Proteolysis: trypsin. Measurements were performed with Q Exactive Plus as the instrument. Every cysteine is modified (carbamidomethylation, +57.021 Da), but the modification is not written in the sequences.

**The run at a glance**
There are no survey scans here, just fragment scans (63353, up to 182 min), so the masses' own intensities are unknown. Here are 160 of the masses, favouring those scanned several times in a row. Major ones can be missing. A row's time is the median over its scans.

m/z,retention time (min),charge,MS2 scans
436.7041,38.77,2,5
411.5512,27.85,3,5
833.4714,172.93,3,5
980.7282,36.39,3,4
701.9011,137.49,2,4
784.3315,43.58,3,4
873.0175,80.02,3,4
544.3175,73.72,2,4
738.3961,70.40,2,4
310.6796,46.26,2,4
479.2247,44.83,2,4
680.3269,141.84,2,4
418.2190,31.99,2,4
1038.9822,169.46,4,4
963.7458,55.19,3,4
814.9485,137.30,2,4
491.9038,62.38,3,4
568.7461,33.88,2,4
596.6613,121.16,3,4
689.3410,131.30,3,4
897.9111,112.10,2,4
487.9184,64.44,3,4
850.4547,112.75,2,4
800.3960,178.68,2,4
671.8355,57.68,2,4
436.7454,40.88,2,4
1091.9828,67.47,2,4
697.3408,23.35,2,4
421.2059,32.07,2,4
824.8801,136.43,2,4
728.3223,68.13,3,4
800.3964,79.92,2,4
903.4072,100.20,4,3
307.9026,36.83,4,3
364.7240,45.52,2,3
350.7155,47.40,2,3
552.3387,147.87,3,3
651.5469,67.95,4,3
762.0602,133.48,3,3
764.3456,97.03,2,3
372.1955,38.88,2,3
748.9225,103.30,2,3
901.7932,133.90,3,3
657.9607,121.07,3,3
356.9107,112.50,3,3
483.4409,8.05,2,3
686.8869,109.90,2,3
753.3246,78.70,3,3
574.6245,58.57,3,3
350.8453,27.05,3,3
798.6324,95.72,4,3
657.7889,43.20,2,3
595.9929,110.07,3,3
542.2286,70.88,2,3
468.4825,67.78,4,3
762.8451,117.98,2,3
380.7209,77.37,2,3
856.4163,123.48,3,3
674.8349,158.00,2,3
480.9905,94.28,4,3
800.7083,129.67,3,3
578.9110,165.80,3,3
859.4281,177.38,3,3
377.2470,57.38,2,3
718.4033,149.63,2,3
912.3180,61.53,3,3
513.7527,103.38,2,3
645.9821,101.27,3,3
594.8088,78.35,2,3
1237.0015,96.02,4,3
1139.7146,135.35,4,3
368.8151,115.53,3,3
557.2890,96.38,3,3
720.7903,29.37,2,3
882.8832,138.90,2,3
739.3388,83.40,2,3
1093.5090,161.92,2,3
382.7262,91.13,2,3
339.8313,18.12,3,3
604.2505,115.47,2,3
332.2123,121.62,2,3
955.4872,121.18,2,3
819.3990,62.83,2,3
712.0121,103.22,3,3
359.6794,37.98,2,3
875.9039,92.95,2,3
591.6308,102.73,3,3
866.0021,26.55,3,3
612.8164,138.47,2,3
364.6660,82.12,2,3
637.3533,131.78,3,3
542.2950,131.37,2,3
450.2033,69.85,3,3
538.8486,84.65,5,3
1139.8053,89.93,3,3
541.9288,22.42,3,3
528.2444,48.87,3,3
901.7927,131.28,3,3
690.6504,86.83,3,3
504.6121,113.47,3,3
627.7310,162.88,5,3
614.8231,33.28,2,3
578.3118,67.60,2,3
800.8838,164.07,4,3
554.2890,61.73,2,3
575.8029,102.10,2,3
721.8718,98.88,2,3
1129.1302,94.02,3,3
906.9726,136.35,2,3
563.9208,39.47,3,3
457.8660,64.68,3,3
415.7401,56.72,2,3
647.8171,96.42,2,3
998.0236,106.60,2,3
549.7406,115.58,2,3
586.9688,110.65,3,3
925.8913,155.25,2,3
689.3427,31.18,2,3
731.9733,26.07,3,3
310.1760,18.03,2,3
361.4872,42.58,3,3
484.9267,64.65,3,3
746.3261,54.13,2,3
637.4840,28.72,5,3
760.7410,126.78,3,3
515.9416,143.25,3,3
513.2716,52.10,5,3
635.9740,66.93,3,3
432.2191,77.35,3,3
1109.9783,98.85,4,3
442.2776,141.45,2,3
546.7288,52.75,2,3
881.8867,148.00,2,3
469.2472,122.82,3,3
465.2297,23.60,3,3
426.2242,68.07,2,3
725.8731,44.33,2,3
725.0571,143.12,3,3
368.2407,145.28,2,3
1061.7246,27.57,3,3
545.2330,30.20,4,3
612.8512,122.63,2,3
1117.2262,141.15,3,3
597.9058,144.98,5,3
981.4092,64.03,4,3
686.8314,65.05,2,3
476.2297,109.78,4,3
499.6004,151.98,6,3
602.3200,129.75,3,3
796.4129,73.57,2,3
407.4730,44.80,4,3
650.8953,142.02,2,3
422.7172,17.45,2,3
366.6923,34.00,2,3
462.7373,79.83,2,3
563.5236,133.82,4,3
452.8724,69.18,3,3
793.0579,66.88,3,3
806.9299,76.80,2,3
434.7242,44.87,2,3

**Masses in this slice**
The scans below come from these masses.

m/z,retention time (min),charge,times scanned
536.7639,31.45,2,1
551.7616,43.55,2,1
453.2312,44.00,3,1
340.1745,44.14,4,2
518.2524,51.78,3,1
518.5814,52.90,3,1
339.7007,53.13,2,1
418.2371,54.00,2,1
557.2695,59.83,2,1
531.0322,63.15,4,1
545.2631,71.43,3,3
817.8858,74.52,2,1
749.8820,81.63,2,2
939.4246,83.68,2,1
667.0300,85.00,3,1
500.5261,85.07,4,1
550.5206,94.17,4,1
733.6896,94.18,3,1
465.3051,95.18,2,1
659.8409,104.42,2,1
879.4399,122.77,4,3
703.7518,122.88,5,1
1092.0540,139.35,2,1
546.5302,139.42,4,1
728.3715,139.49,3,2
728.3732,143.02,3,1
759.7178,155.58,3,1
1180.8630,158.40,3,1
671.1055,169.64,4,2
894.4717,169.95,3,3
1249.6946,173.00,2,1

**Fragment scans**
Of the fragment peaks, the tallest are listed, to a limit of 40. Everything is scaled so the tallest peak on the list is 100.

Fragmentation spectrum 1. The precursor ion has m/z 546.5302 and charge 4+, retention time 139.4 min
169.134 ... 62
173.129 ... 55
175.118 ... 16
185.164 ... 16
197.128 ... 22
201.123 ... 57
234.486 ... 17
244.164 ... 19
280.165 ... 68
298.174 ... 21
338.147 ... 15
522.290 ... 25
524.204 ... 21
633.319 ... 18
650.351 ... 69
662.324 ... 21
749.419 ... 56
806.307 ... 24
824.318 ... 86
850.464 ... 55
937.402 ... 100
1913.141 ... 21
Shortlist:
- EAHDAQGDIPVTVTVQDFLK: fairly confident, 90%
Annotated peaks: [(937.402, "b9"), (824.318, "b8"), (650.351, "y5"), (280.165, "int. PVT-H2O"), (169.134, "int. PV-CO"), (201.123, "int. VT"), (749.419, "y6"), (850.464, "y7"), (173.129, "int. VT-CO"), (522.290, "y4"), (806.307, "b8-H2O"), (197.128, "int. PV"), (298.174, "int. PVT"), (524.204, "b5"), (633.319, "y5-NH3"), (338.147, "b3")]

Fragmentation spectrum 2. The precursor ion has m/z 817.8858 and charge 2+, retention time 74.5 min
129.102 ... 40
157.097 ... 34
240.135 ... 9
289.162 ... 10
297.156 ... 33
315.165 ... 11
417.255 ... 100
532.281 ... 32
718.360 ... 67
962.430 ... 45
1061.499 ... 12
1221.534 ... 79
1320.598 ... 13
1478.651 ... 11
Shortlist:
- GVASVCVEDWN(deam)NRK: confident, 98%
Annotated peaks: [(417.255, "y3"), (1221.534, "y9"), (718.360, "y5"), (962.430, "y7"), (129.102, "a2"), (157.097, "b2"), (297.156, "b4-H2O"), (532.281, "y4"), (1320.598, "y10"), (1061.499, "y8"), (315.165, "b4")]

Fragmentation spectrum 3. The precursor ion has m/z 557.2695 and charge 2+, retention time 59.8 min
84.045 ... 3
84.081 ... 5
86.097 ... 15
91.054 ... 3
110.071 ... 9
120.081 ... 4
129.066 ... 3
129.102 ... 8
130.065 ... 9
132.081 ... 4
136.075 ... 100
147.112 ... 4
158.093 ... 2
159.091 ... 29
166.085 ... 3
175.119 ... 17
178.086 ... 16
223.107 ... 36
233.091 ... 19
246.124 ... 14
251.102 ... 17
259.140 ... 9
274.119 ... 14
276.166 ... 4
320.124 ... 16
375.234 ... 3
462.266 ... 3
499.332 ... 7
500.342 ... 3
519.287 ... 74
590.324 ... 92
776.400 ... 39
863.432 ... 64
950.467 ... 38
Shortlist:
- YSSWAGSVTR: confident, 99%
Annotated peaks: [(136.075, "imm. Y"), (590.324, "y6"), (519.287, "y5"), (863.432, "y8"), (776.400, "y7"), (950.467, "y9"), (223.107, "a2"), (159.091, "imm. W"), (233.091, "b2-H2O"), (175.119, "y1"), (251.102, "b2"), (320.124, "b3-H2O"), (274.119, "int. SW"), (246.124, "int. SW-CO"), (259.140, "y2-NH3"), (276.166, "y2"), (462.266, "y4"), (375.234, "y3"), (129.066, "int. AG"), (158.093, "y1-NH3")]

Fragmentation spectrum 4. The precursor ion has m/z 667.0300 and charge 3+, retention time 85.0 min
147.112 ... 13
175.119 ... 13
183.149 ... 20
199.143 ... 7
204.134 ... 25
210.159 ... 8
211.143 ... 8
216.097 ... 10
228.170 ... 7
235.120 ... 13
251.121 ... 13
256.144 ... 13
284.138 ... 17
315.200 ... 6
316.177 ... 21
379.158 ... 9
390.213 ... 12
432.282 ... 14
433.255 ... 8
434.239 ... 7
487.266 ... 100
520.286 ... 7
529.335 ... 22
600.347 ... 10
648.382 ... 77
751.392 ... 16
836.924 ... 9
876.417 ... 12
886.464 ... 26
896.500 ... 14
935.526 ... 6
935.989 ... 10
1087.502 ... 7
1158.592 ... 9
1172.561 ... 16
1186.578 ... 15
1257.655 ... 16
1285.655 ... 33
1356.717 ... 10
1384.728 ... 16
Shortlist:
- KVVVYNERDPAQIPWGK: confident, 99%
Annotated peaks: [(487.266, "y4"), (886.464, "y15++"), (204.134, "y2"), (896.500, "y8"), (147.112, "y1"), (390.213, "y3"), (600.347, "y5"), (935.989, "y16++"), (836.924, "y14++"), (210.159, "b2-H2O"), (211.143, "b2-NH3"), (228.170, "b2")]

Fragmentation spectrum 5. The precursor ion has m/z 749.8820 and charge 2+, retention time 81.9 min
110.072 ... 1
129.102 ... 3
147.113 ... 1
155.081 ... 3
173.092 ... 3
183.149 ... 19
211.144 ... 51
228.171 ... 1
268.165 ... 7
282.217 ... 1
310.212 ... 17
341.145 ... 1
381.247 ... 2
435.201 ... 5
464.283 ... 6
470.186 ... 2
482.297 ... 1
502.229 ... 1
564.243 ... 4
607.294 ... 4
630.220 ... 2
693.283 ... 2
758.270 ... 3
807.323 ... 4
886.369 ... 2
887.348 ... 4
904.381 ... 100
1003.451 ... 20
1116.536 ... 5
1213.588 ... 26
Shortlist:
- ATIPLVPNEECQK: confident, 99%
Annotated peaks: [(904.381, "y7"), (211.144, "int. IP"), (1213.588, "y10"), (1003.451, "y8"), (183.149, "int. IP-CO"), (310.212, "int. PLV"), (268.165, "b3-H2O"), (1116.536, "y9"), (435.201, "y3"), (887.348, "y7-NH3"), (607.294, "y10++"), (564.243, "y4"), (807.323, "y6"), (129.102, "y1-H2O"), (173.092, "b2"), (155.081, "b2-H2O"), (693.283, "y5"), (470.186, "int. PNEE"), (886.369, "y7-H2O"), (630.220, "int. PNEEC"), (341.145, "int. PNE"), (502.229, "y8++"), (147.113, "y1")]

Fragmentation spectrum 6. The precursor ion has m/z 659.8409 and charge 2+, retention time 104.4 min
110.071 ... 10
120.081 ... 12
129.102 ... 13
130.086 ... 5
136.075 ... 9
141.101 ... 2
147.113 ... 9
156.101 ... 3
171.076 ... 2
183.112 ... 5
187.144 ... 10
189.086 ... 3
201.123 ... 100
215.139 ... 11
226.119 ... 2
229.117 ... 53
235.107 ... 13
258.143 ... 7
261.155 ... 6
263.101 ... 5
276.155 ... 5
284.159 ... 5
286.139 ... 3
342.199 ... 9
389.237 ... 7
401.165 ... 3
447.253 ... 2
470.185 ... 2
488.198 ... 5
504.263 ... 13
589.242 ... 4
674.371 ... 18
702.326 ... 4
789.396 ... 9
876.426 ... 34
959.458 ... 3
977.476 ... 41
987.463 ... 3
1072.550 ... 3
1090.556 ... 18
Shortlist:
- DILTSN(deam)GIDIEK: confident, 99%
Annotated peaks: [(201.123, "a2"), (229.117, "b2"), (977.476, "y9"), (876.426, "y8"), (1090.556, "y10"), (674.371, "y6"), (504.263, "y4"), (129.102, "y1-H2O"), (215.139, "int. LT"), (187.144, "int. LT-CO"), (789.396, "y7"), (342.199, "b3"), (147.113, "y1"), (389.237, "y3"), (258.143, "y2-H2O"), (130.086, "y1-NH3"), (276.155, "y2"), (702.326, "b7"), (1072.550, "y10-H2O"), (401.165, "int. N(deam)GID"), (286.139, "int. N(deam)GI"), (959.458, "y9-H2O"), (189.086, "int. TS"), (171.076, "int. TS-H2O")]

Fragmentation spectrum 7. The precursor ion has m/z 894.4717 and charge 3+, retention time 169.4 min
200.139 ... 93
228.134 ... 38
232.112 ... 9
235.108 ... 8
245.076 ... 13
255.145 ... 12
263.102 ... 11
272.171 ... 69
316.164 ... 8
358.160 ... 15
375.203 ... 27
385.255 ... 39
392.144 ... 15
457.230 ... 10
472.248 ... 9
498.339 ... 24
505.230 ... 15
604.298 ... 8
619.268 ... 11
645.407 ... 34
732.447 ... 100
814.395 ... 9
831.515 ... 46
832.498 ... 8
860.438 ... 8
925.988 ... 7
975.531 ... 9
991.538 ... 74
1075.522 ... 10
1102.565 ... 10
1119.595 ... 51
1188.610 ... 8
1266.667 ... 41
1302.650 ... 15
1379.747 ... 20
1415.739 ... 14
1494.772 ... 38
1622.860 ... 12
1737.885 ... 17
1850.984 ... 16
Shortlist:
- NLFDELVLDKDLFQCVSFIIPR: confident, 99%
Annotated peaks: [(732.447, "y6"), (200.139, "a2"), (991.538, "y8"), (272.171, "y2"), (1119.595, "y9"), (831.515, "y7"), (1266.667, "y10"), (385.255, "y3"), (1494.772, "y12"), (228.134, "b2"), (645.407, "y5"), (375.203, "b3"), (498.339, "y4"), (1379.747, "y11"), (1737.885, "y14"), (1850.984, "y15"), (505.230, "int. LFDE"), (358.160, "int. DEL"), (392.144, "int. FDE"), (1302.650, "b11"), (1415.739, "b12"), (245.076, "int. DE"), (255.145, "y2-NH3"), (1622.860, "y13"), (263.102, "int. FD"), (619.268, "b5"), (1102.565, "y9-NH3"), (457.230, "int. DELV"), (975.531, "y16++"), (814.395, "b7-NH3"), (860.438, "y14-H2O++"), (235.108, "int. SF"), (925.988, "y15++")]

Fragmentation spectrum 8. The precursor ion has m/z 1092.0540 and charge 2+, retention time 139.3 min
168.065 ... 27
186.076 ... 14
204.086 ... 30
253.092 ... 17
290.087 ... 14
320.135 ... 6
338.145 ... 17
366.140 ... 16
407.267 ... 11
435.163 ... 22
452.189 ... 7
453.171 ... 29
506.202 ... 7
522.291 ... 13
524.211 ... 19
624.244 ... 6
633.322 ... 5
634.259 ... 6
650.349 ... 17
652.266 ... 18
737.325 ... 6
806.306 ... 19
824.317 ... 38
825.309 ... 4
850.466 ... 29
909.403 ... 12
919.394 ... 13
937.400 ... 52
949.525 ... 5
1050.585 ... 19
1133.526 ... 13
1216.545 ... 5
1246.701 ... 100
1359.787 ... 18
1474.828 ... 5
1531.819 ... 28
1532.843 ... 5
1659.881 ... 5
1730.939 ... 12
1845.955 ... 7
The same neutral mass as scan 1, at another charge and at about the same time. The peaks in common include scan 1's b3, b5, b8, b9, y4, y5 and y7.
Shortlist:
- EAHDAQGDIPVTVTVQDFLK: confident, 99%
Annotated peaks: [(1246.701, "y11"), (937.400, "b9"), (824.317, "b8"), (453.171, "b4"), (850.466, "y7"), (1531.819, "y14"), (435.163, "b4-H2O"), (524.211, "b5"), (1050.585, "y9"), (806.306, "b8-H2O"), (1359.787, "y12"), (652.266, "b6"), (338.145, "b3"), (253.092, "int. HD"), (650.349, "y5"), (919.394, "b9-H2O"), (1133.526, "b11"), (522.291, "y4"), (909.403, "a9"), (1730.939, "y16"), (407.267, "y3"), (506.202, "b5-H2O"), (1845.955, "y17"), (452.189, "int. HDAQ"), (634.259, "b6-H2O"), (320.135, "b3-H2O"), (633.322, "y5-NH3"), (1216.545, "b12-H2O"), (949.525, "y8"), (1474.828, "y13"), (1659.881, "y15")]

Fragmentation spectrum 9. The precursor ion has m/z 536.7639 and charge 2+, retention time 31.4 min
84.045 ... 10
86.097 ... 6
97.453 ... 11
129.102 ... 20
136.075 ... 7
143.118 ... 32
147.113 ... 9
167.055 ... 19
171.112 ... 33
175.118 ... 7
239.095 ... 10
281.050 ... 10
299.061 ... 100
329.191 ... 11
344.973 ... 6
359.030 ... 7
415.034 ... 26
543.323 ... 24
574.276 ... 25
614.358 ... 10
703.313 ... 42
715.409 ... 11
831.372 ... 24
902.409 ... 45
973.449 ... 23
Shortlist:
- VAAQENMGPR: confident, 99%
Annotated peaks: [(902.409, "y8"), (703.313, "y6"), (171.112, "b2"), (143.118, "a2"), (574.276, "y5"), (831.372, "y7"), (973.449, "y9"), (329.191, "y3"), (84.045, "imm. E-H2O"), (175.118, "y1")]

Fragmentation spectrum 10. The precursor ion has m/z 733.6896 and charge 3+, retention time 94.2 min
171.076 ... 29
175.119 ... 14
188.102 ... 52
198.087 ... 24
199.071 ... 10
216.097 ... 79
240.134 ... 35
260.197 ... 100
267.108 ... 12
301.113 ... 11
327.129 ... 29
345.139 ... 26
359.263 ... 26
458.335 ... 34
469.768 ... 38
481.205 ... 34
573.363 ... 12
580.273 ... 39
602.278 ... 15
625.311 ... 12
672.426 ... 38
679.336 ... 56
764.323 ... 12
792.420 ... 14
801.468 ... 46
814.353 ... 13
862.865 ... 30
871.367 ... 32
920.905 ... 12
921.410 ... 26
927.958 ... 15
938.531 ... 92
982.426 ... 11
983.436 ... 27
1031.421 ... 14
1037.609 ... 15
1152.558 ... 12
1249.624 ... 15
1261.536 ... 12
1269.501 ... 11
Shortlist:
- NTEKEEGNEMVHEVDVVIK: confident, 99%
Annotated peaks: [(260.197, "y2"), (938.531, "y8"), (216.097, "b2"), (188.102, "a2"), (801.468, "y7"), (672.426, "y6"), (469.768, "y8++"), (458.335, "y4"), (481.205, "int. HEVD"), (871.367, "b15++"), (862.865, "b15-NH3++"), (327.129, "b3-H2O"), (345.139, "b3"), (359.263, "y3"), (921.410, "b16++ isotope"), (198.087, "b2-H2O"), (602.278, "b5"), (927.958, "y16++"), (1037.609, "y9"), (1031.421, "b9"), (920.905, "b16++"), (1261.536, "b11"), (267.108, "int. HE"), (764.323, "b13++"), (573.363, "y5"), (301.113, "int. EGN"), (199.071, "b2-NH3")]

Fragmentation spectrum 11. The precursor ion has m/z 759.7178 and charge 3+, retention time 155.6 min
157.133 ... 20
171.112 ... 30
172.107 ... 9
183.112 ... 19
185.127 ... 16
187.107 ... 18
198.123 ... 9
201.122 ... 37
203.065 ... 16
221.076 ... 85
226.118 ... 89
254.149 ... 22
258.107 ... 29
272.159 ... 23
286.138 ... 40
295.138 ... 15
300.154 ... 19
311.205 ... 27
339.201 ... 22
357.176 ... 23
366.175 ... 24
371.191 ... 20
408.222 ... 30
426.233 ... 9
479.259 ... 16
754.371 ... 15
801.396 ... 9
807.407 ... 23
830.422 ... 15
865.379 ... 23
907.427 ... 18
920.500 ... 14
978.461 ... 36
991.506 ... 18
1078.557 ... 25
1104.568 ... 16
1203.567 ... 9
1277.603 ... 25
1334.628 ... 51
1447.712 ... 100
Shortlist:
- VADALANAAGHLDDLPGALSALSD: fairly confident, 90%
Annotated peaks: [(1447.712, "b15"), (226.118, "int. PGA"), (221.076, "y2"), (1334.628, "b14"), (286.138, "b3"), (171.112, "b2"), (258.107, "int. ADA"), (366.175, "int. HLD"), (357.176, "b4"), (272.159, "int. ALS"), (339.201, "int. LPGA"), (254.149, "int. ALS-H2O"), (371.191, "int. ADAL"), (300.154, "int. DAL"), (203.065, "y2-H2O"), (1104.568, "b12"), (830.422, "y9"), (426.233, "int. PGALS"), (801.396, "b17++")]

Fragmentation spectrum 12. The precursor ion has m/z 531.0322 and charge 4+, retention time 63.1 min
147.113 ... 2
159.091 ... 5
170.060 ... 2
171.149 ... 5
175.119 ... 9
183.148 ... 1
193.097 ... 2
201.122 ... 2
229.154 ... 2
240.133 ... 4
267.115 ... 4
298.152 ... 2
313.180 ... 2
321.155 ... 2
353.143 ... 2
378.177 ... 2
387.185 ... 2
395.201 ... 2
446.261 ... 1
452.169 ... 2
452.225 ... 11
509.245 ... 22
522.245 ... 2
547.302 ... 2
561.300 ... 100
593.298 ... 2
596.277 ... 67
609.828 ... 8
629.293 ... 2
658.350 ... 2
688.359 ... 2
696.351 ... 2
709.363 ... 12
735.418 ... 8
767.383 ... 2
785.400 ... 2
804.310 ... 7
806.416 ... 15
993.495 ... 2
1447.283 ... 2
Shortlist:
- KEEP(ox)PSLRPAPPPISGGGYR: doubtful, 25%
- KEEPP(ox)SLRPAPPPISGGGYR: doubtful, 25%
- KEEPPSLRP(ox)APPPISGGGYR: doubtful, 25%
- something unlisted: doubtful, 25%
Localization is not certain.
Annotated peaks, assuming the first: [(561.300, "b10++"), (596.277, "y6"), (509.245, "y5"), (806.416, "y8"), (709.363, "y7"), (452.225, "y4"), (175.119, "y1"), (609.828, "b11++"), (240.133, "b2-H2O"), (387.185, "b3"), (201.122, "int. SL"), (658.350, "b12++"), (395.201, "y3"), (321.155, "y2-NH3"), (378.177, "y3-NH3")]

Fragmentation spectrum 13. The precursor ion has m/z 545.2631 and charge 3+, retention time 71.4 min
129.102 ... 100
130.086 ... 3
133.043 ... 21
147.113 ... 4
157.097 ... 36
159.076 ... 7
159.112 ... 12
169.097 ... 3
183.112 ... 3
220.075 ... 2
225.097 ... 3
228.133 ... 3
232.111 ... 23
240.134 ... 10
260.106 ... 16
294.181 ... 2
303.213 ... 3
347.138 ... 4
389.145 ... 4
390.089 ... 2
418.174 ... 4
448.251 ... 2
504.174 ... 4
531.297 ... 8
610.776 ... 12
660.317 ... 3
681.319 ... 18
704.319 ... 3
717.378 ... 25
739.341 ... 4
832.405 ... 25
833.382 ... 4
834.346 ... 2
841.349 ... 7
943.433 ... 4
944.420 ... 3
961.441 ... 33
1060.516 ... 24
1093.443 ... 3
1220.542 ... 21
Compared with scan 2, this peptide measures about 0.99 Da lighter. The peaks in common include that scan's b2. Shifted by that mass: scan 2's y4 to 531.297, y5 to 717.378, y7 to 961.441, y8 to 1060.516, y9 to 1220.542.
Shortlist:
- GVASVCVEDWNNRK: confident, 99%
Annotated peaks: [(129.102, "a2"), (157.097, "b2"), (961.441, "y7"), (832.405, "y6"), (717.378, "y5"), (1060.516, "y8"), (232.111, "int. VC-CO"), (133.043, "imm. C(cam)"), (1220.542, "y9"), (260.106, "int. VC"), (610.776, "y9++"), (531.297, "y4"), (159.076, "int. AS"), (147.113, "y1"), (347.138, "int. SVC"), (943.433, "y7-H2O"), (739.341, "y12++"), (418.174, "int. ASVC"), (389.145, "int. CVE"), (504.174, "int. CVED"), (228.133, "b3"), (130.086, "y1-NH3"), (944.420, "y7-NH3"), (660.317, "y10++"), (303.213, "y2")]

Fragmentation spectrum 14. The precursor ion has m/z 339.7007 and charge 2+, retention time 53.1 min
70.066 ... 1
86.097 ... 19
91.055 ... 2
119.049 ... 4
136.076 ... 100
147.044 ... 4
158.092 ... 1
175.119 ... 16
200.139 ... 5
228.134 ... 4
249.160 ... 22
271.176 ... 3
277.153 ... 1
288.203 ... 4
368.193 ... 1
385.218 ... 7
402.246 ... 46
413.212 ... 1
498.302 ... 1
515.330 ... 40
Shortlist: unassigned

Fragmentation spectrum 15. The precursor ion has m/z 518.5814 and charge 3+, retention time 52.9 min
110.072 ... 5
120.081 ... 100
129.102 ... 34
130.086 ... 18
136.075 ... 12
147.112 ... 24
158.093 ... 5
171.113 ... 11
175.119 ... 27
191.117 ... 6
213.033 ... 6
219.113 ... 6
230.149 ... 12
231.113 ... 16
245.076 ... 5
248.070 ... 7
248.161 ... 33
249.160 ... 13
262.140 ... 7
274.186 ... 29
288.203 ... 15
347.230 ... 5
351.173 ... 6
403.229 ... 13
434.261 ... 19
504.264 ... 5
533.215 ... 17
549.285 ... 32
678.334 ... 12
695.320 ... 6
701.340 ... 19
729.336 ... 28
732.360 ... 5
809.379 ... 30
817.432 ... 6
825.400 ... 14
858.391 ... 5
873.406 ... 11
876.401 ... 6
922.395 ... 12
Shortlist:
- SCERPVFEN(deam)SVTK: confident, 99%
Annotated peaks: [(120.081, "imm. F"), (129.102, "y1-H2O"), (248.161, "y2"), (549.285, "y5"), (729.336, "b6"), (147.112, "y1"), (701.340, "a6"), (434.261, "y4"), (130.086, "y1-NH3"), (533.215, "b4"), (825.400, "y7"), (678.334, "y6"), (230.149, "y2-H2O"), (248.070, "b2"), (876.401, "b7"), (245.076, "int. EN(deam)"), (858.391, "b7-H2O"), (347.230, "y3")]

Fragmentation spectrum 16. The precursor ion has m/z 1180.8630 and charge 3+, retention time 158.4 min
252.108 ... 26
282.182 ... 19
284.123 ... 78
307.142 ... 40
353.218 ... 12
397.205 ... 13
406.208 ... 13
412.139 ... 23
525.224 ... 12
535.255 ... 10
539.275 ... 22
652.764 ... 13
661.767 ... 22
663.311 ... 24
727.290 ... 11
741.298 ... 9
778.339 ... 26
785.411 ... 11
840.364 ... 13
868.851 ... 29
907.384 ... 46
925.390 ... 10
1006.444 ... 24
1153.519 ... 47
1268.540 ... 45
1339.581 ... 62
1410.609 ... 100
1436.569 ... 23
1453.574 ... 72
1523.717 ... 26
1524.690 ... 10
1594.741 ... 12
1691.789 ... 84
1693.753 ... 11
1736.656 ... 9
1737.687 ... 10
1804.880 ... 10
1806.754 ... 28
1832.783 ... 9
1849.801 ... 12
Shortlist:
- (carb)-AHCLSEVEHDTMPADLPAIAADFVEDQEVCK: tentative, 55%
- something unlisted: tentative, 45%
Annotated peaks: [(1410.609, "y12"), (1691.789, "y15"), (284.123, "int. PAD"), (1453.574, "b12"), (1339.581, "y11"), (1153.519, "y9"), (907.384, "y7"), (1268.540, "y10"), (307.142, "y2"), (868.851, "b15++"), (778.339, "y6"), (252.108, "b2"), (1523.717, "y13"), (663.311, "y5"), (1006.444, "y8"), (412.139, "b3"), (661.767, "b11++"), (282.182, "int. LPA"), (406.208, "y3"), (840.364, "b7"), (652.764, "b11-H2O++"), (397.205, "int. PADL"), (1594.741, "y14"), (353.218, "int. PAIA"), (1849.801, "b16"), (525.224, "b4"), (727.290, "b12++"), (925.390, "b16++"), (1804.880, "y16"), (535.255, "y4"), (741.298, "b6")]

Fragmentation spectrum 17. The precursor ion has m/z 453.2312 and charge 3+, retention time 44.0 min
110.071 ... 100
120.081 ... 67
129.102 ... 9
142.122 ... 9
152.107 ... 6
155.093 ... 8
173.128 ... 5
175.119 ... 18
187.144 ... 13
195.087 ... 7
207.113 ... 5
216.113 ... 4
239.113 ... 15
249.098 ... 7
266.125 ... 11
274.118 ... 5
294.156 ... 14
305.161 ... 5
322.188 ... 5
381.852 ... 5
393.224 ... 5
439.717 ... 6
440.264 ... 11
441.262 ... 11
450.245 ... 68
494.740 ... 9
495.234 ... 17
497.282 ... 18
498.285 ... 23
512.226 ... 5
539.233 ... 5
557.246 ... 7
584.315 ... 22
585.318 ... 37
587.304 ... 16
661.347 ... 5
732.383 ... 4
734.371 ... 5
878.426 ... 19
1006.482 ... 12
Shortlist:
- LTHQGSFHGAFR: confident, 99%
Annotated peaks: [(110.071, "imm. H"), (450.245, "y4"), (120.081, "imm. F"), (878.426, "y8"), (175.119, "y1"), (495.234, "y9-NH3++"), (587.304, "y5"), (239.113, "int. TH"), (294.156, "y5++"), (187.144, "a2"), (1006.482, "y9"), (266.125, "int. HQ"), (494.740, "y9-H2O++"), (195.087, "int. HG"), (439.717, "y8++"), (305.161, "y2-NH3"), (381.852, "y10+++"), (322.188, "y2"), (734.371, "y6"), (393.224, "y3")]

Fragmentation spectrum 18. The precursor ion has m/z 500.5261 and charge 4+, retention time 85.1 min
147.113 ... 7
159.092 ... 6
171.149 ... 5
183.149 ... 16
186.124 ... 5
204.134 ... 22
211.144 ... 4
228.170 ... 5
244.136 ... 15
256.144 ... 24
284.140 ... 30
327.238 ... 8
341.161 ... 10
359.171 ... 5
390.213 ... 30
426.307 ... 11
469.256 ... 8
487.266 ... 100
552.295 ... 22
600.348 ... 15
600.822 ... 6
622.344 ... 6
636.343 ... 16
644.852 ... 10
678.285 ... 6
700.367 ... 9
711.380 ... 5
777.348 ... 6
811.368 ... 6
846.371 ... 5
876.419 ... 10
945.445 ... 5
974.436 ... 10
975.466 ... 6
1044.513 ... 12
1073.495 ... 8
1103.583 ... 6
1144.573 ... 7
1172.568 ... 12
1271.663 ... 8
Same neutral mass as scan 4, at another charge and at about the same time. The peaks in common include that scan's b2, y1, y2, y3, y4 and y5.
Shortlist:
- KVVVYNERDPAQIPWGK: confident, 99%
Annotated peaks: [(487.266, "y4"), (284.140, "int. PW"), (390.213, "y3"), (256.144, "int. PW-CO"), (552.295, "b9++"), (204.134, "y2"), (636.343, "b11++"), (600.348, "y5"), (244.136, "y4++"), (426.307, "b4"), (341.161, "int. PWG"), (700.367, "b12++"), (469.256, "y4-H2O"), (327.238, "b3"), (1271.663, "b11"), (147.113, "y1"), (1103.583, "b9"), (600.822, "b10++"), (159.092, "imm. W"), (711.380, "y6-NH3"), (186.124, "y2-H2O"), (228.170, "b2"), (211.144, "b2-NH3")]

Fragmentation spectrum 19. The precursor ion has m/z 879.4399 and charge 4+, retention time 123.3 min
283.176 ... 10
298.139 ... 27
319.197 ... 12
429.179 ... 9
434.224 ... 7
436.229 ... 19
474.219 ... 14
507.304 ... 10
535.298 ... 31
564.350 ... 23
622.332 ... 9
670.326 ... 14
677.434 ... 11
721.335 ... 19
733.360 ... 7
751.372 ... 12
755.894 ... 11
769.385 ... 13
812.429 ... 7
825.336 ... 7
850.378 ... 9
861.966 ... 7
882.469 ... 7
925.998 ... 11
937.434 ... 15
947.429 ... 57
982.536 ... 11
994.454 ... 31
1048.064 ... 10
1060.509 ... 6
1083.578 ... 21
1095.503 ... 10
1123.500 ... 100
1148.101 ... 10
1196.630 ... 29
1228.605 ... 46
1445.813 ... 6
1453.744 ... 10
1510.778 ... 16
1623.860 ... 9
Shortlist:
- AQVHVSEEGGEPEAMLQVLGPKPALPEGTEDTAK: confident, 99%
Annotated peaks: [(1123.500, "b11"), (947.429, "y9"), (1228.605, "y12"), (535.298, "b5"), (994.454, "b10"), (1196.630, "y23++"), (298.139, "int. PEA"), (1083.578, "y21++"), (436.229, "b4"), (721.335, "y7"), (1510.778, "y15"), (937.434, "b9"), (670.326, "int. PEAMLQ"), (474.219, "y9++"), (751.372, "b7"), (319.197, "y3"), (925.998, "y18++"), (982.536, "y19++"), (755.894, "y15++"), (1453.744, "y14"), (1048.064, "y20++"), (283.176, "int. GPK"), (1095.503, "a11"), (507.304, "a5"), (1148.101, "y22++"), (1623.860, "y16"), (429.179, "int. PEAM"), (622.332, "b6"), (850.378, "y8"), (861.966, "y17++"), (434.224, "y4"), (733.360, "b7-H2O"), (812.429, "y16++"), (1060.509, "y10")]

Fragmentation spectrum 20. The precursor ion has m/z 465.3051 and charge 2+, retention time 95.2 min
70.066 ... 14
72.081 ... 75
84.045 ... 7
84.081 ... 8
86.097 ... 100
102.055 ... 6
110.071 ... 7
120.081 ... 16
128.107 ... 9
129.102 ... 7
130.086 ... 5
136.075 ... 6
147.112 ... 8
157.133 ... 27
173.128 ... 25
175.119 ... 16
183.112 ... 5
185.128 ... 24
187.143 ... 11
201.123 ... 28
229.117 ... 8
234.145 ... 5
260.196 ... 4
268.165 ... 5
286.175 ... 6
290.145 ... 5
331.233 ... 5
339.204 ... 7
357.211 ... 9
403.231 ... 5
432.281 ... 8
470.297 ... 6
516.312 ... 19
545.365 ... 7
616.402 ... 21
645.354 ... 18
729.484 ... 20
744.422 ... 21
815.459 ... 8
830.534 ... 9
Shortlist:
- VTIALTAIK: confident, 99%
Annotated peaks: [(86.097, "imm. L/I"), (72.081, "imm. V"), (201.123, "b2"), (157.133, "int. IA-CO"), (173.128, "a2"), (185.128, "int. IA"), (616.402, "y6"), (729.484, "y7"), (830.534, "y8"), (357.211, "int. ALTA"), (84.081, "imm. K-NH3"), (147.112, "y1"), (432.281, "y4"), (129.102, "y1-H2O"), (545.365, "y5"), (286.175, "int. TIA"), (183.112, "b2-H2O"), (130.086, "y1-NH3"), (331.233, "y3"), (268.165, "int. TIA-H2O"), (260.196, "y2")]

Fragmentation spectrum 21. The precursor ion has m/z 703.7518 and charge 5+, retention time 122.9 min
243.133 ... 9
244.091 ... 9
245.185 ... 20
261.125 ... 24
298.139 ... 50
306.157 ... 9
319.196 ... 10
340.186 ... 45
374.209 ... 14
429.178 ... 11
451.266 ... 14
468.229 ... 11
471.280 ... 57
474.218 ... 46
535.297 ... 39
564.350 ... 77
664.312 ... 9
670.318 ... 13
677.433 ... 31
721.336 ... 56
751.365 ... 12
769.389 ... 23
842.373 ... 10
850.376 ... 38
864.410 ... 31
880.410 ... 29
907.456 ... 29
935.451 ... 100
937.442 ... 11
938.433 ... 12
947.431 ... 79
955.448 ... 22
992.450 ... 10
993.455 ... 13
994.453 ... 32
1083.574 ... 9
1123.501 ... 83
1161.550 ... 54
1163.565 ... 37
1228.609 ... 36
The same neutral mass as scan 19, in a different charge state and at about the same time. Shared peaks include that scan's b11, y3, y7, y8, y9, y9++, y12 and y21++.
Shortlist:
- AQVHVSEEGGEPEAMLQVLGPKPALPEGTEDTAK: fairly confident, 90%
Annotated peaks: [(1123.501, "b11"), (947.431, "y9"), (721.336, "y7"), (298.139, "int. PEA"), (474.218, "y9++"), (340.186, "int. LPE"), (535.297, "b5"), (850.376, "y8"), (1228.609, "y12"), (994.453, "b10"), (880.410, "b8"), (670.318, "int. PEAMLQ"), (751.365, "b7"), (429.178, "int. PEAM"), (937.442, "b9"), (319.196, "y3"), (1083.574, "y21++"), (244.091, "int. EGG"), (664.312, "y6")]

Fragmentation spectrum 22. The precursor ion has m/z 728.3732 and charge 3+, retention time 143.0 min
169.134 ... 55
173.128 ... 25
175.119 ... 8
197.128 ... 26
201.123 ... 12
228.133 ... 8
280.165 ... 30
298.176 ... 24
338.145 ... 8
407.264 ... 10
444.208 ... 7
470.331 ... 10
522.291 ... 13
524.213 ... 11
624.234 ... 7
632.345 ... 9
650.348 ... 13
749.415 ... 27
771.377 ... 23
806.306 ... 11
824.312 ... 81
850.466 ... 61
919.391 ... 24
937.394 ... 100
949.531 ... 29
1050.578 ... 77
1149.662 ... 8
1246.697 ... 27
The same neutral mass as scan 8, in a different charge state, but 4 min later. Recurring here: scan 8's b9, y3, y4, y5, y7, y8, y9 and y11.
Shortlist:
- EAHDAQGDIPVTVTVQDFLK: confident, 99%
Annotated peaks: [(937.394, "b9"), (824.312, "b8"), (1050.578, "y9"), (850.466, "y7"), (169.134, "int. PV-CO"), (280.165, "int. PVT-H2O"), (949.531, "y8"), (1246.697, "y11"), (749.415, "y6"), (197.128, "int. PV"), (173.128, "int. VT-CO"), (919.391, "b9-H2O"), (298.176, "int. PVT"), (650.348, "y5"), (522.291, "y4"), (201.123, "int. VT"), (524.213, "b5"), (806.306, "b8-H2O"), (407.264, "y3"), (632.345, "y5-H2O"), (228.133, "int. VQ"), (338.145, "b3"), (444.208, "int. TVQD")]

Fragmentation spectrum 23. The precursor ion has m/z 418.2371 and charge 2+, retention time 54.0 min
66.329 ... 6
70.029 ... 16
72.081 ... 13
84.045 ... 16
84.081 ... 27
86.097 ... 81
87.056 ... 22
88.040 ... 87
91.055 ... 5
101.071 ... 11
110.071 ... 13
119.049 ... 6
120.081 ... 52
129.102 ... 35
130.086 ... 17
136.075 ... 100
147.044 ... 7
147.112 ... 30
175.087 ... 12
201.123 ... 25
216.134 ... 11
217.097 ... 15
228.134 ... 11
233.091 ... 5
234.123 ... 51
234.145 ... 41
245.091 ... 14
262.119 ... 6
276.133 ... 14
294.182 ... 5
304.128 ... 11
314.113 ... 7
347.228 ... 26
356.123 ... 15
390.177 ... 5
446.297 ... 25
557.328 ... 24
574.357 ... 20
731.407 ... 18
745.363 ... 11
Shortlist:
- NFQVISK: confident, 99%
Annotated peaks: [(86.097, "imm. L/I"), (120.081, "imm. F"), (234.123, "a2"), (234.145, "y2"), (129.102, "y1-H2O"), (147.112, "y1"), (84.081, "imm. K-NH3"), (347.228, "y3"), (446.297, "y4"), (201.123, "int. IS"), (557.328, "y5-NH3"), (87.056, "a1"), (574.357, "y5"), (130.086, "y1-NH3"), (84.045, "imm. Q-NH3"), (276.133, "int. FQ"), (245.091, "b2-NH3"), (72.081, "imm. V"), (228.134, "int. QV"), (101.071, "imm. Q"), (216.134, "y2-H2O"), (262.119, "b2"), (390.177, "b3")]

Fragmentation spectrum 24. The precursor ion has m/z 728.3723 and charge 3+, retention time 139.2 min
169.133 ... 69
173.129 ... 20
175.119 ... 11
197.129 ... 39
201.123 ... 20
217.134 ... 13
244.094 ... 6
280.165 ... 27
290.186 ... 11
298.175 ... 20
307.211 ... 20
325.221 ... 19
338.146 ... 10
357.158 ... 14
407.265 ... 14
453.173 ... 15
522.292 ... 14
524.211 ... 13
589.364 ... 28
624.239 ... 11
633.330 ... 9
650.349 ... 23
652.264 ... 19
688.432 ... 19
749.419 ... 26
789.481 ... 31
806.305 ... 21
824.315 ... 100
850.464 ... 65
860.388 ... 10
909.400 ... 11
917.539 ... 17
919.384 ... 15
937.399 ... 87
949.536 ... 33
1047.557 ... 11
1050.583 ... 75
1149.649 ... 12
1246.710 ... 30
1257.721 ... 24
Same neutral mass as scan 8, at another charge and at about the same time. Shared peaks include that scan's b9, y3, y4, y5, y7, y8, y9 and y11.
Shortlist:
- EAHDAQGDIPVTVTVQDFLK: confident, 99%
Annotated peaks: [(824.315, "b8"), (937.399, "b9"), (1050.583, "y9"), (169.133, "int. PV-CO"), (850.464, "y7"), (197.129, "int. PV"), (949.536, "y8"), (1246.710, "y11"), (280.165, "int. PVT-H2O"), (749.419, "y6"), (650.349, "y5"), (806.305, "b8-H2O"), (173.129, "int. VT-CO"), (298.175, "int. PVT"), (201.123, "int. VT"), (652.264, "b6"), (919.384, "b9-H2O"), (453.173, "b4"), (407.265, "y3"), (522.292, "y4"), (524.211, "b5"), (1149.649, "y10"), (909.400, "a9"), (338.146, "b3"), (244.094, "int. QD")]

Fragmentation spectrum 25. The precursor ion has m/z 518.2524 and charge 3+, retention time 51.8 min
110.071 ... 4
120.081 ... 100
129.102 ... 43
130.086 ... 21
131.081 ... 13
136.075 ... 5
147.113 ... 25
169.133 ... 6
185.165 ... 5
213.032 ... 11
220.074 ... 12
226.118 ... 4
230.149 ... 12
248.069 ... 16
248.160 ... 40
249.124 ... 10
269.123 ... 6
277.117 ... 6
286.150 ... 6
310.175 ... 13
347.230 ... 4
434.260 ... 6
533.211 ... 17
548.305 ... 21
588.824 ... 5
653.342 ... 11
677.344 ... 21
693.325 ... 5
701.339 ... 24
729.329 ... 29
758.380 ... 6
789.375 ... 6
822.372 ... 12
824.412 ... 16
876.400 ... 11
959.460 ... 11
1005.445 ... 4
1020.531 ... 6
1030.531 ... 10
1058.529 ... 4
Compared with scan 15, this peptide measures about 0.99 Da lighter. The peaks in common include scan 15's b2, b4, b6, b7, y1, y2, y3 and y4. Shifted by that mass: that scan's y5 to 548.305, y6 to 677.344, y7 to 824.412.
Shortlist:
- SCERPVFENSVTK: confident, 99%
Annotated peaks: [(120.081, "imm. F"), (129.102, "y1-H2O"), (248.160, "y2"), (729.329, "b6"), (147.113, "y1"), (701.339, "a6"), (677.344, "y6"), (548.305, "y5"), (130.086, "y1-NH3"), (533.211, "b4"), (248.069, "b2"), (824.412, "y7"), (220.074, "a2"), (230.149, "y2-H2O"), (653.342, "y11++"), (876.400, "b7"), (249.124, "int. FE-CO"), (277.117, "int. FE"), (434.260, "y4"), (286.150, "int. ER"), (1020.531, "y9"), (588.824, "y10++"), (1005.445, "b8"), (347.230, "y3")]

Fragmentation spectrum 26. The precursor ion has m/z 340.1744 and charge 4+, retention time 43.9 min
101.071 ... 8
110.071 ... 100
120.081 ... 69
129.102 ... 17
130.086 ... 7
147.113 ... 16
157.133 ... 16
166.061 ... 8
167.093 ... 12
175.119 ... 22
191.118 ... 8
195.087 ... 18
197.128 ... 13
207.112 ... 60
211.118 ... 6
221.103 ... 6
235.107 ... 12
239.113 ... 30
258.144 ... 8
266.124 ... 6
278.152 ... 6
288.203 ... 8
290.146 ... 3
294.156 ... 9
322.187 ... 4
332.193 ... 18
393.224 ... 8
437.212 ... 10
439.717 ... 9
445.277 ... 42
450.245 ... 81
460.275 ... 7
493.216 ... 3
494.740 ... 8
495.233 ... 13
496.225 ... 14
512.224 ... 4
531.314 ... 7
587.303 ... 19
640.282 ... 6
The same neutral mass as scan 17, in a different charge state and at about the same time. Shared peaks include that scan's y1, y2, y3, y4, y5, y5++ and y8++.
Shortlist:
- LTHQGSFHGAFR: confident, 99%
Annotated peaks: [(110.071, "imm. H"), (450.245, "y4"), (120.081, "imm. F"), (207.112, "int. SF-CO"), (239.113, "int. TH"), (175.119, "y1"), (587.303, "y5"), (195.087, "int. HG"), (197.128, "b2-H2O"), (495.233, "y9-NH3++"), (235.107, "int. SF"), (167.093, "int. HG-CO"), (294.156, "y5++"), (439.717, "y8++"), (494.740, "y9-H2O++"), (101.071, "imm. Q"), (393.224, "y3"), (211.118, "int. TH-CO"), (221.103, "int. TH-H2O"), (266.124, "int. HQ"), (322.187, "y2")]

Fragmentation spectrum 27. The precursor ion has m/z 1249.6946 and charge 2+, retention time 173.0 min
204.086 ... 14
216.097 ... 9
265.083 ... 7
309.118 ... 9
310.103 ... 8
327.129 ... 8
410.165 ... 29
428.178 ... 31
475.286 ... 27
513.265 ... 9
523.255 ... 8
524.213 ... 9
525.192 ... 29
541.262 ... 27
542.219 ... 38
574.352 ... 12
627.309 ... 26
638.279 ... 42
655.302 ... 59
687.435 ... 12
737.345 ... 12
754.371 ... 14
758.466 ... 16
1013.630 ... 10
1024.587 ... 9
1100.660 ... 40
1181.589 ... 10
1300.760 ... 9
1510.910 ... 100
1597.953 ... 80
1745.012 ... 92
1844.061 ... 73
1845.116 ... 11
Shortlist:
- NPDTNIVFSPLSISAALALVSLGAK: leaning, 75%
- NPDTNIVFSPLSISAALAIVSLGAK: doubtful, 20%
Mass alone cannot separate the I and L versions.
Annotated peaks, assuming the first: [(1510.910, "y16"), (1745.012, "y18"), (1597.953, "y17"), (1844.061, "y19"), (655.302, "b6"), (638.279, "b6-NH3"), (1100.660, "y12"), (542.219, "b5"), (428.178, "b4"), (410.165, "b4-H2O"), (525.192, "b5-NH3"), (541.262, "int. PDTNI"), (475.286, "y5"), (627.309, "a6"), (758.466, "y8"), (754.371, "b7"), (737.345, "b7-NH3"), (574.352, "y6"), (687.435, "y7"), (1013.630, "y11"), (1181.589, "b11-NH3"), (524.213, "b5-H2O"), (216.097, "int. TN"), (309.118, "b3-H2O"), (327.129, "b3"), (310.103, "b3-NH3")]

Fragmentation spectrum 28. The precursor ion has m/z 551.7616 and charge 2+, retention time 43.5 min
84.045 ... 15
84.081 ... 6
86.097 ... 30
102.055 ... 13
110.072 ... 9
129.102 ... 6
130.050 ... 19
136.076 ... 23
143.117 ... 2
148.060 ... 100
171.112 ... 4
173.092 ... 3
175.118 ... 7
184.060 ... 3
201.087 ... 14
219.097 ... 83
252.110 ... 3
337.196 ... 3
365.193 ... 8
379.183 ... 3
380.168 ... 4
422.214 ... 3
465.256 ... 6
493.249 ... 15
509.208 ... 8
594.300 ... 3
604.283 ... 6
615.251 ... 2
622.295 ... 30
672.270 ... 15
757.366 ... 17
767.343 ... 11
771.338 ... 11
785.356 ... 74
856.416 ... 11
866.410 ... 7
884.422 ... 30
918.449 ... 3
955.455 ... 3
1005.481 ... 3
Shortlist:
- IGGHGAEYVAE: confident, 99%
Annotated peaks: [(148.060, "y1"), (219.097, "y2"), (785.356, "b8"), (86.097, "imm. L/I"), (884.422, "b9"), (622.295, "b7"), (136.076, "imm. Y"), (130.050, "y1-H2O"), (757.366, "a8"), (84.045, "imm. E-H2O"), (493.249, "b6"), (201.087, "y2-H2O"), (102.055, "imm. E"), (767.343, "b8-H2O"), (110.072, "imm. H"), (365.193, "b4"), (866.410, "b9-H2O"), (465.256, "a6"), (604.283, "b7-H2O"), (171.112, "b2"), (337.196, "a4"), (422.214, "b5"), (594.300, "a7"), (252.110, "int. GGH"), (955.455, "b10"), (143.117, "a2")]

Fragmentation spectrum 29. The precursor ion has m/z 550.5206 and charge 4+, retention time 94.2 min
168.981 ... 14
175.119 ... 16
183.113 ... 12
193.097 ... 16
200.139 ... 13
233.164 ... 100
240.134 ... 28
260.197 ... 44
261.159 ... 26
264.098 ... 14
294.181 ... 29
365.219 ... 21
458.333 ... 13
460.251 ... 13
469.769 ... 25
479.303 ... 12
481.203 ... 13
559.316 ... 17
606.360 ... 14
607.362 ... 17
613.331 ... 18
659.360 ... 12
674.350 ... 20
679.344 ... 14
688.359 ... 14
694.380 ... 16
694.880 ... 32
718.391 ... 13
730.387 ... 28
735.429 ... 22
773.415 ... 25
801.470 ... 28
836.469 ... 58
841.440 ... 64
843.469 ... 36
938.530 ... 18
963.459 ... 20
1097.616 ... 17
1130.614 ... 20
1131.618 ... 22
The same neutral mass as scan 10, at another charge and at about the same time. Recurring here: scan 10's y2, y4, y7, y8 and y8++.
Shortlist:
- NTEKEEGNEMVHEVDVVIK: tentative, 60%
- something unlisted: tentative, 40%
Annotated peaks: [(260.197, "y2"), (801.470, "y7"), (469.769, "y8++"), (938.530, "y8"), (458.333, "y4")]

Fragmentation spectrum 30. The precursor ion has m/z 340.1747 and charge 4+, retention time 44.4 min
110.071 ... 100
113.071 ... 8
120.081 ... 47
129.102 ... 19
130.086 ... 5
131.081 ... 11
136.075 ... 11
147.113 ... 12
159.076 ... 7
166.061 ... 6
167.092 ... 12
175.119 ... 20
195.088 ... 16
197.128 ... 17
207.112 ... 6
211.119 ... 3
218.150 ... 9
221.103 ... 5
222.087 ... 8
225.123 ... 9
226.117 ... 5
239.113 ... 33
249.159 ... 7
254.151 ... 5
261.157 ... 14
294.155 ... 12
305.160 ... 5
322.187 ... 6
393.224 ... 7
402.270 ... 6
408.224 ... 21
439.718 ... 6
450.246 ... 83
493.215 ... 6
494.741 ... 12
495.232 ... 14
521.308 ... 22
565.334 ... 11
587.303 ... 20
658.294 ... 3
The same precursor as scan 26. Recurring here: that scan's y1, y2, y3, y4, y5, y5++ and y8++.
Shortlist:
- LTHQGSFHGAFR: confident, 99%
Annotated peaks: [(110.071, "imm. H"), (450.246, "y4"), (120.081, "imm. F"), (239.113, "int. TH"), (175.119, "y1"), (587.303, "y5"), (197.128, "b2-H2O"), (195.088, "int. HG"), (495.232, "y9-NH3++"), (494.741, "y9-H2O++"), (167.092, "int. HG-CO"), (294.155, "y5++"), (393.224, "y3"), (322.187, "y2"), (439.718, "y8++"), (221.103, "int. TH-H2O"), (305.160, "y2-NH3"), (211.119, "int. TH-CO")]

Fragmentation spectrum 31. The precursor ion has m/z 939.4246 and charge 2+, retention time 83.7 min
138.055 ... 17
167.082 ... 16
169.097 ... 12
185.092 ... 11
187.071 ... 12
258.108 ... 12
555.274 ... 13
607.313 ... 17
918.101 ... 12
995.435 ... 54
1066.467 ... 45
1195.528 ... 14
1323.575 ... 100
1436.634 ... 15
Shortlist:
- ADAPSLGAEAGDTDMSIEK: fairly confident, 90%
Annotated peaks: [(1323.575, "y13"), (995.435, "y9"), (1066.467, "y10"), (607.313, "y5"), (167.082, "int. PS-H2O"), (1436.634, "y14"), (1195.528, "y11"), (555.274, "b6"), (258.108, "b3"), (187.071, "b2"), (169.097, "int. AP"), (185.092, "int. PS")]

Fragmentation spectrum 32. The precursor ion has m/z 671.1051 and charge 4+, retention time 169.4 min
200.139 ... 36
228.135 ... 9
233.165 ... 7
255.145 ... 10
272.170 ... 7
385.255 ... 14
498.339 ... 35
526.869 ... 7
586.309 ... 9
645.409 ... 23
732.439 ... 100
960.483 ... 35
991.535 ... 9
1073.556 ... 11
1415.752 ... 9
The same neutral mass as scan 7, at another charge and at about the same time. Recurring here: scan 7's b2, b12, y2, y3, y4, y5, y6 and y8.
Shortlist:
- NLFDELVLDKDLFQCVSFIIPR: fairly confident, 90%
Annotated peaks: [(732.439, "y6"), (200.139, "a2"), (498.339, "y4"), (645.409, "y5"), (385.255, "y3"), (255.145, "y2-NH3"), (228.135, "b2"), (1415.752, "b12"), (991.535, "y8"), (272.170, "y2")]

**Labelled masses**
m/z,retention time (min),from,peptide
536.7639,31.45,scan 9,VAAQENMGPR
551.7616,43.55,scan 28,IGGHGAEYVAE
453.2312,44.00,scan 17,LTHQGSFHGAFR
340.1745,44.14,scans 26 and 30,LTHQGSFHGAFR
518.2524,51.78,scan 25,SCERPVFENSVTK
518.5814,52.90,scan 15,SCERPVFEN(deam)SVTK
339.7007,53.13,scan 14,no label
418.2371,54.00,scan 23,NFQVISK
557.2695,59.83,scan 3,YSSWAGSVTR
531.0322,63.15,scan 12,KEEP(ox)PSLRPAPPPISGGGYR (only a guess)
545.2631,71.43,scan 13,GVASVCVEDWNNRK
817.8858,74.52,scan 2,GVASVCVEDWN(deam)NRK
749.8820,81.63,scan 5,ATIPLVPNEECQK
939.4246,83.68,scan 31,ADAPSLGAEAGDTDMSIEK
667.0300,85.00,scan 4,KVVVYNERDPAQIPWGK
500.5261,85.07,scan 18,KVVVYNERDPAQIPWGK
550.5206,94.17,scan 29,NTEKEEGNEMVHEVDVVIK (uncertain)
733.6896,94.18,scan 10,NTEKEEGNEMVHEVDVVIK
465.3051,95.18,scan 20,VTIALTAIK
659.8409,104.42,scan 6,DILTSN(deam)GIDIEK
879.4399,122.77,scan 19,AQVHVSEEGGEPEAMLQVLGPKPALPEGTEDTAK
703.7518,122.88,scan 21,AQVHVSEEGGEPEAMLQVLGPKPALPEGTEDTAK
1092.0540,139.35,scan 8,EAHDAQGDIPVTVTVQDFLK
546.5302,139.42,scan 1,EAHDAQGDIPVTVTVQDFLK
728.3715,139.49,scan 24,EAHDAQGDIPVTVTVQDFLK
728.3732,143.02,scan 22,EAHDAQGDIPVTVTVQDFLK
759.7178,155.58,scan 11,VADALANAAGHLDDLPGALSALSD
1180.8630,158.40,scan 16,(carb)-AHCLSEVEHDTMPADLPAIAADFVEDQEVCK (uncertain)
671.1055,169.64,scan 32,NLFDELVLDKDLFQCVSFIIPR
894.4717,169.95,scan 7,NLFDELVLDKDLFQCVSFIIPR
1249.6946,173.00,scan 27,NPDTNIVFSPLSISAALALVSLGAK (I or L uncertain)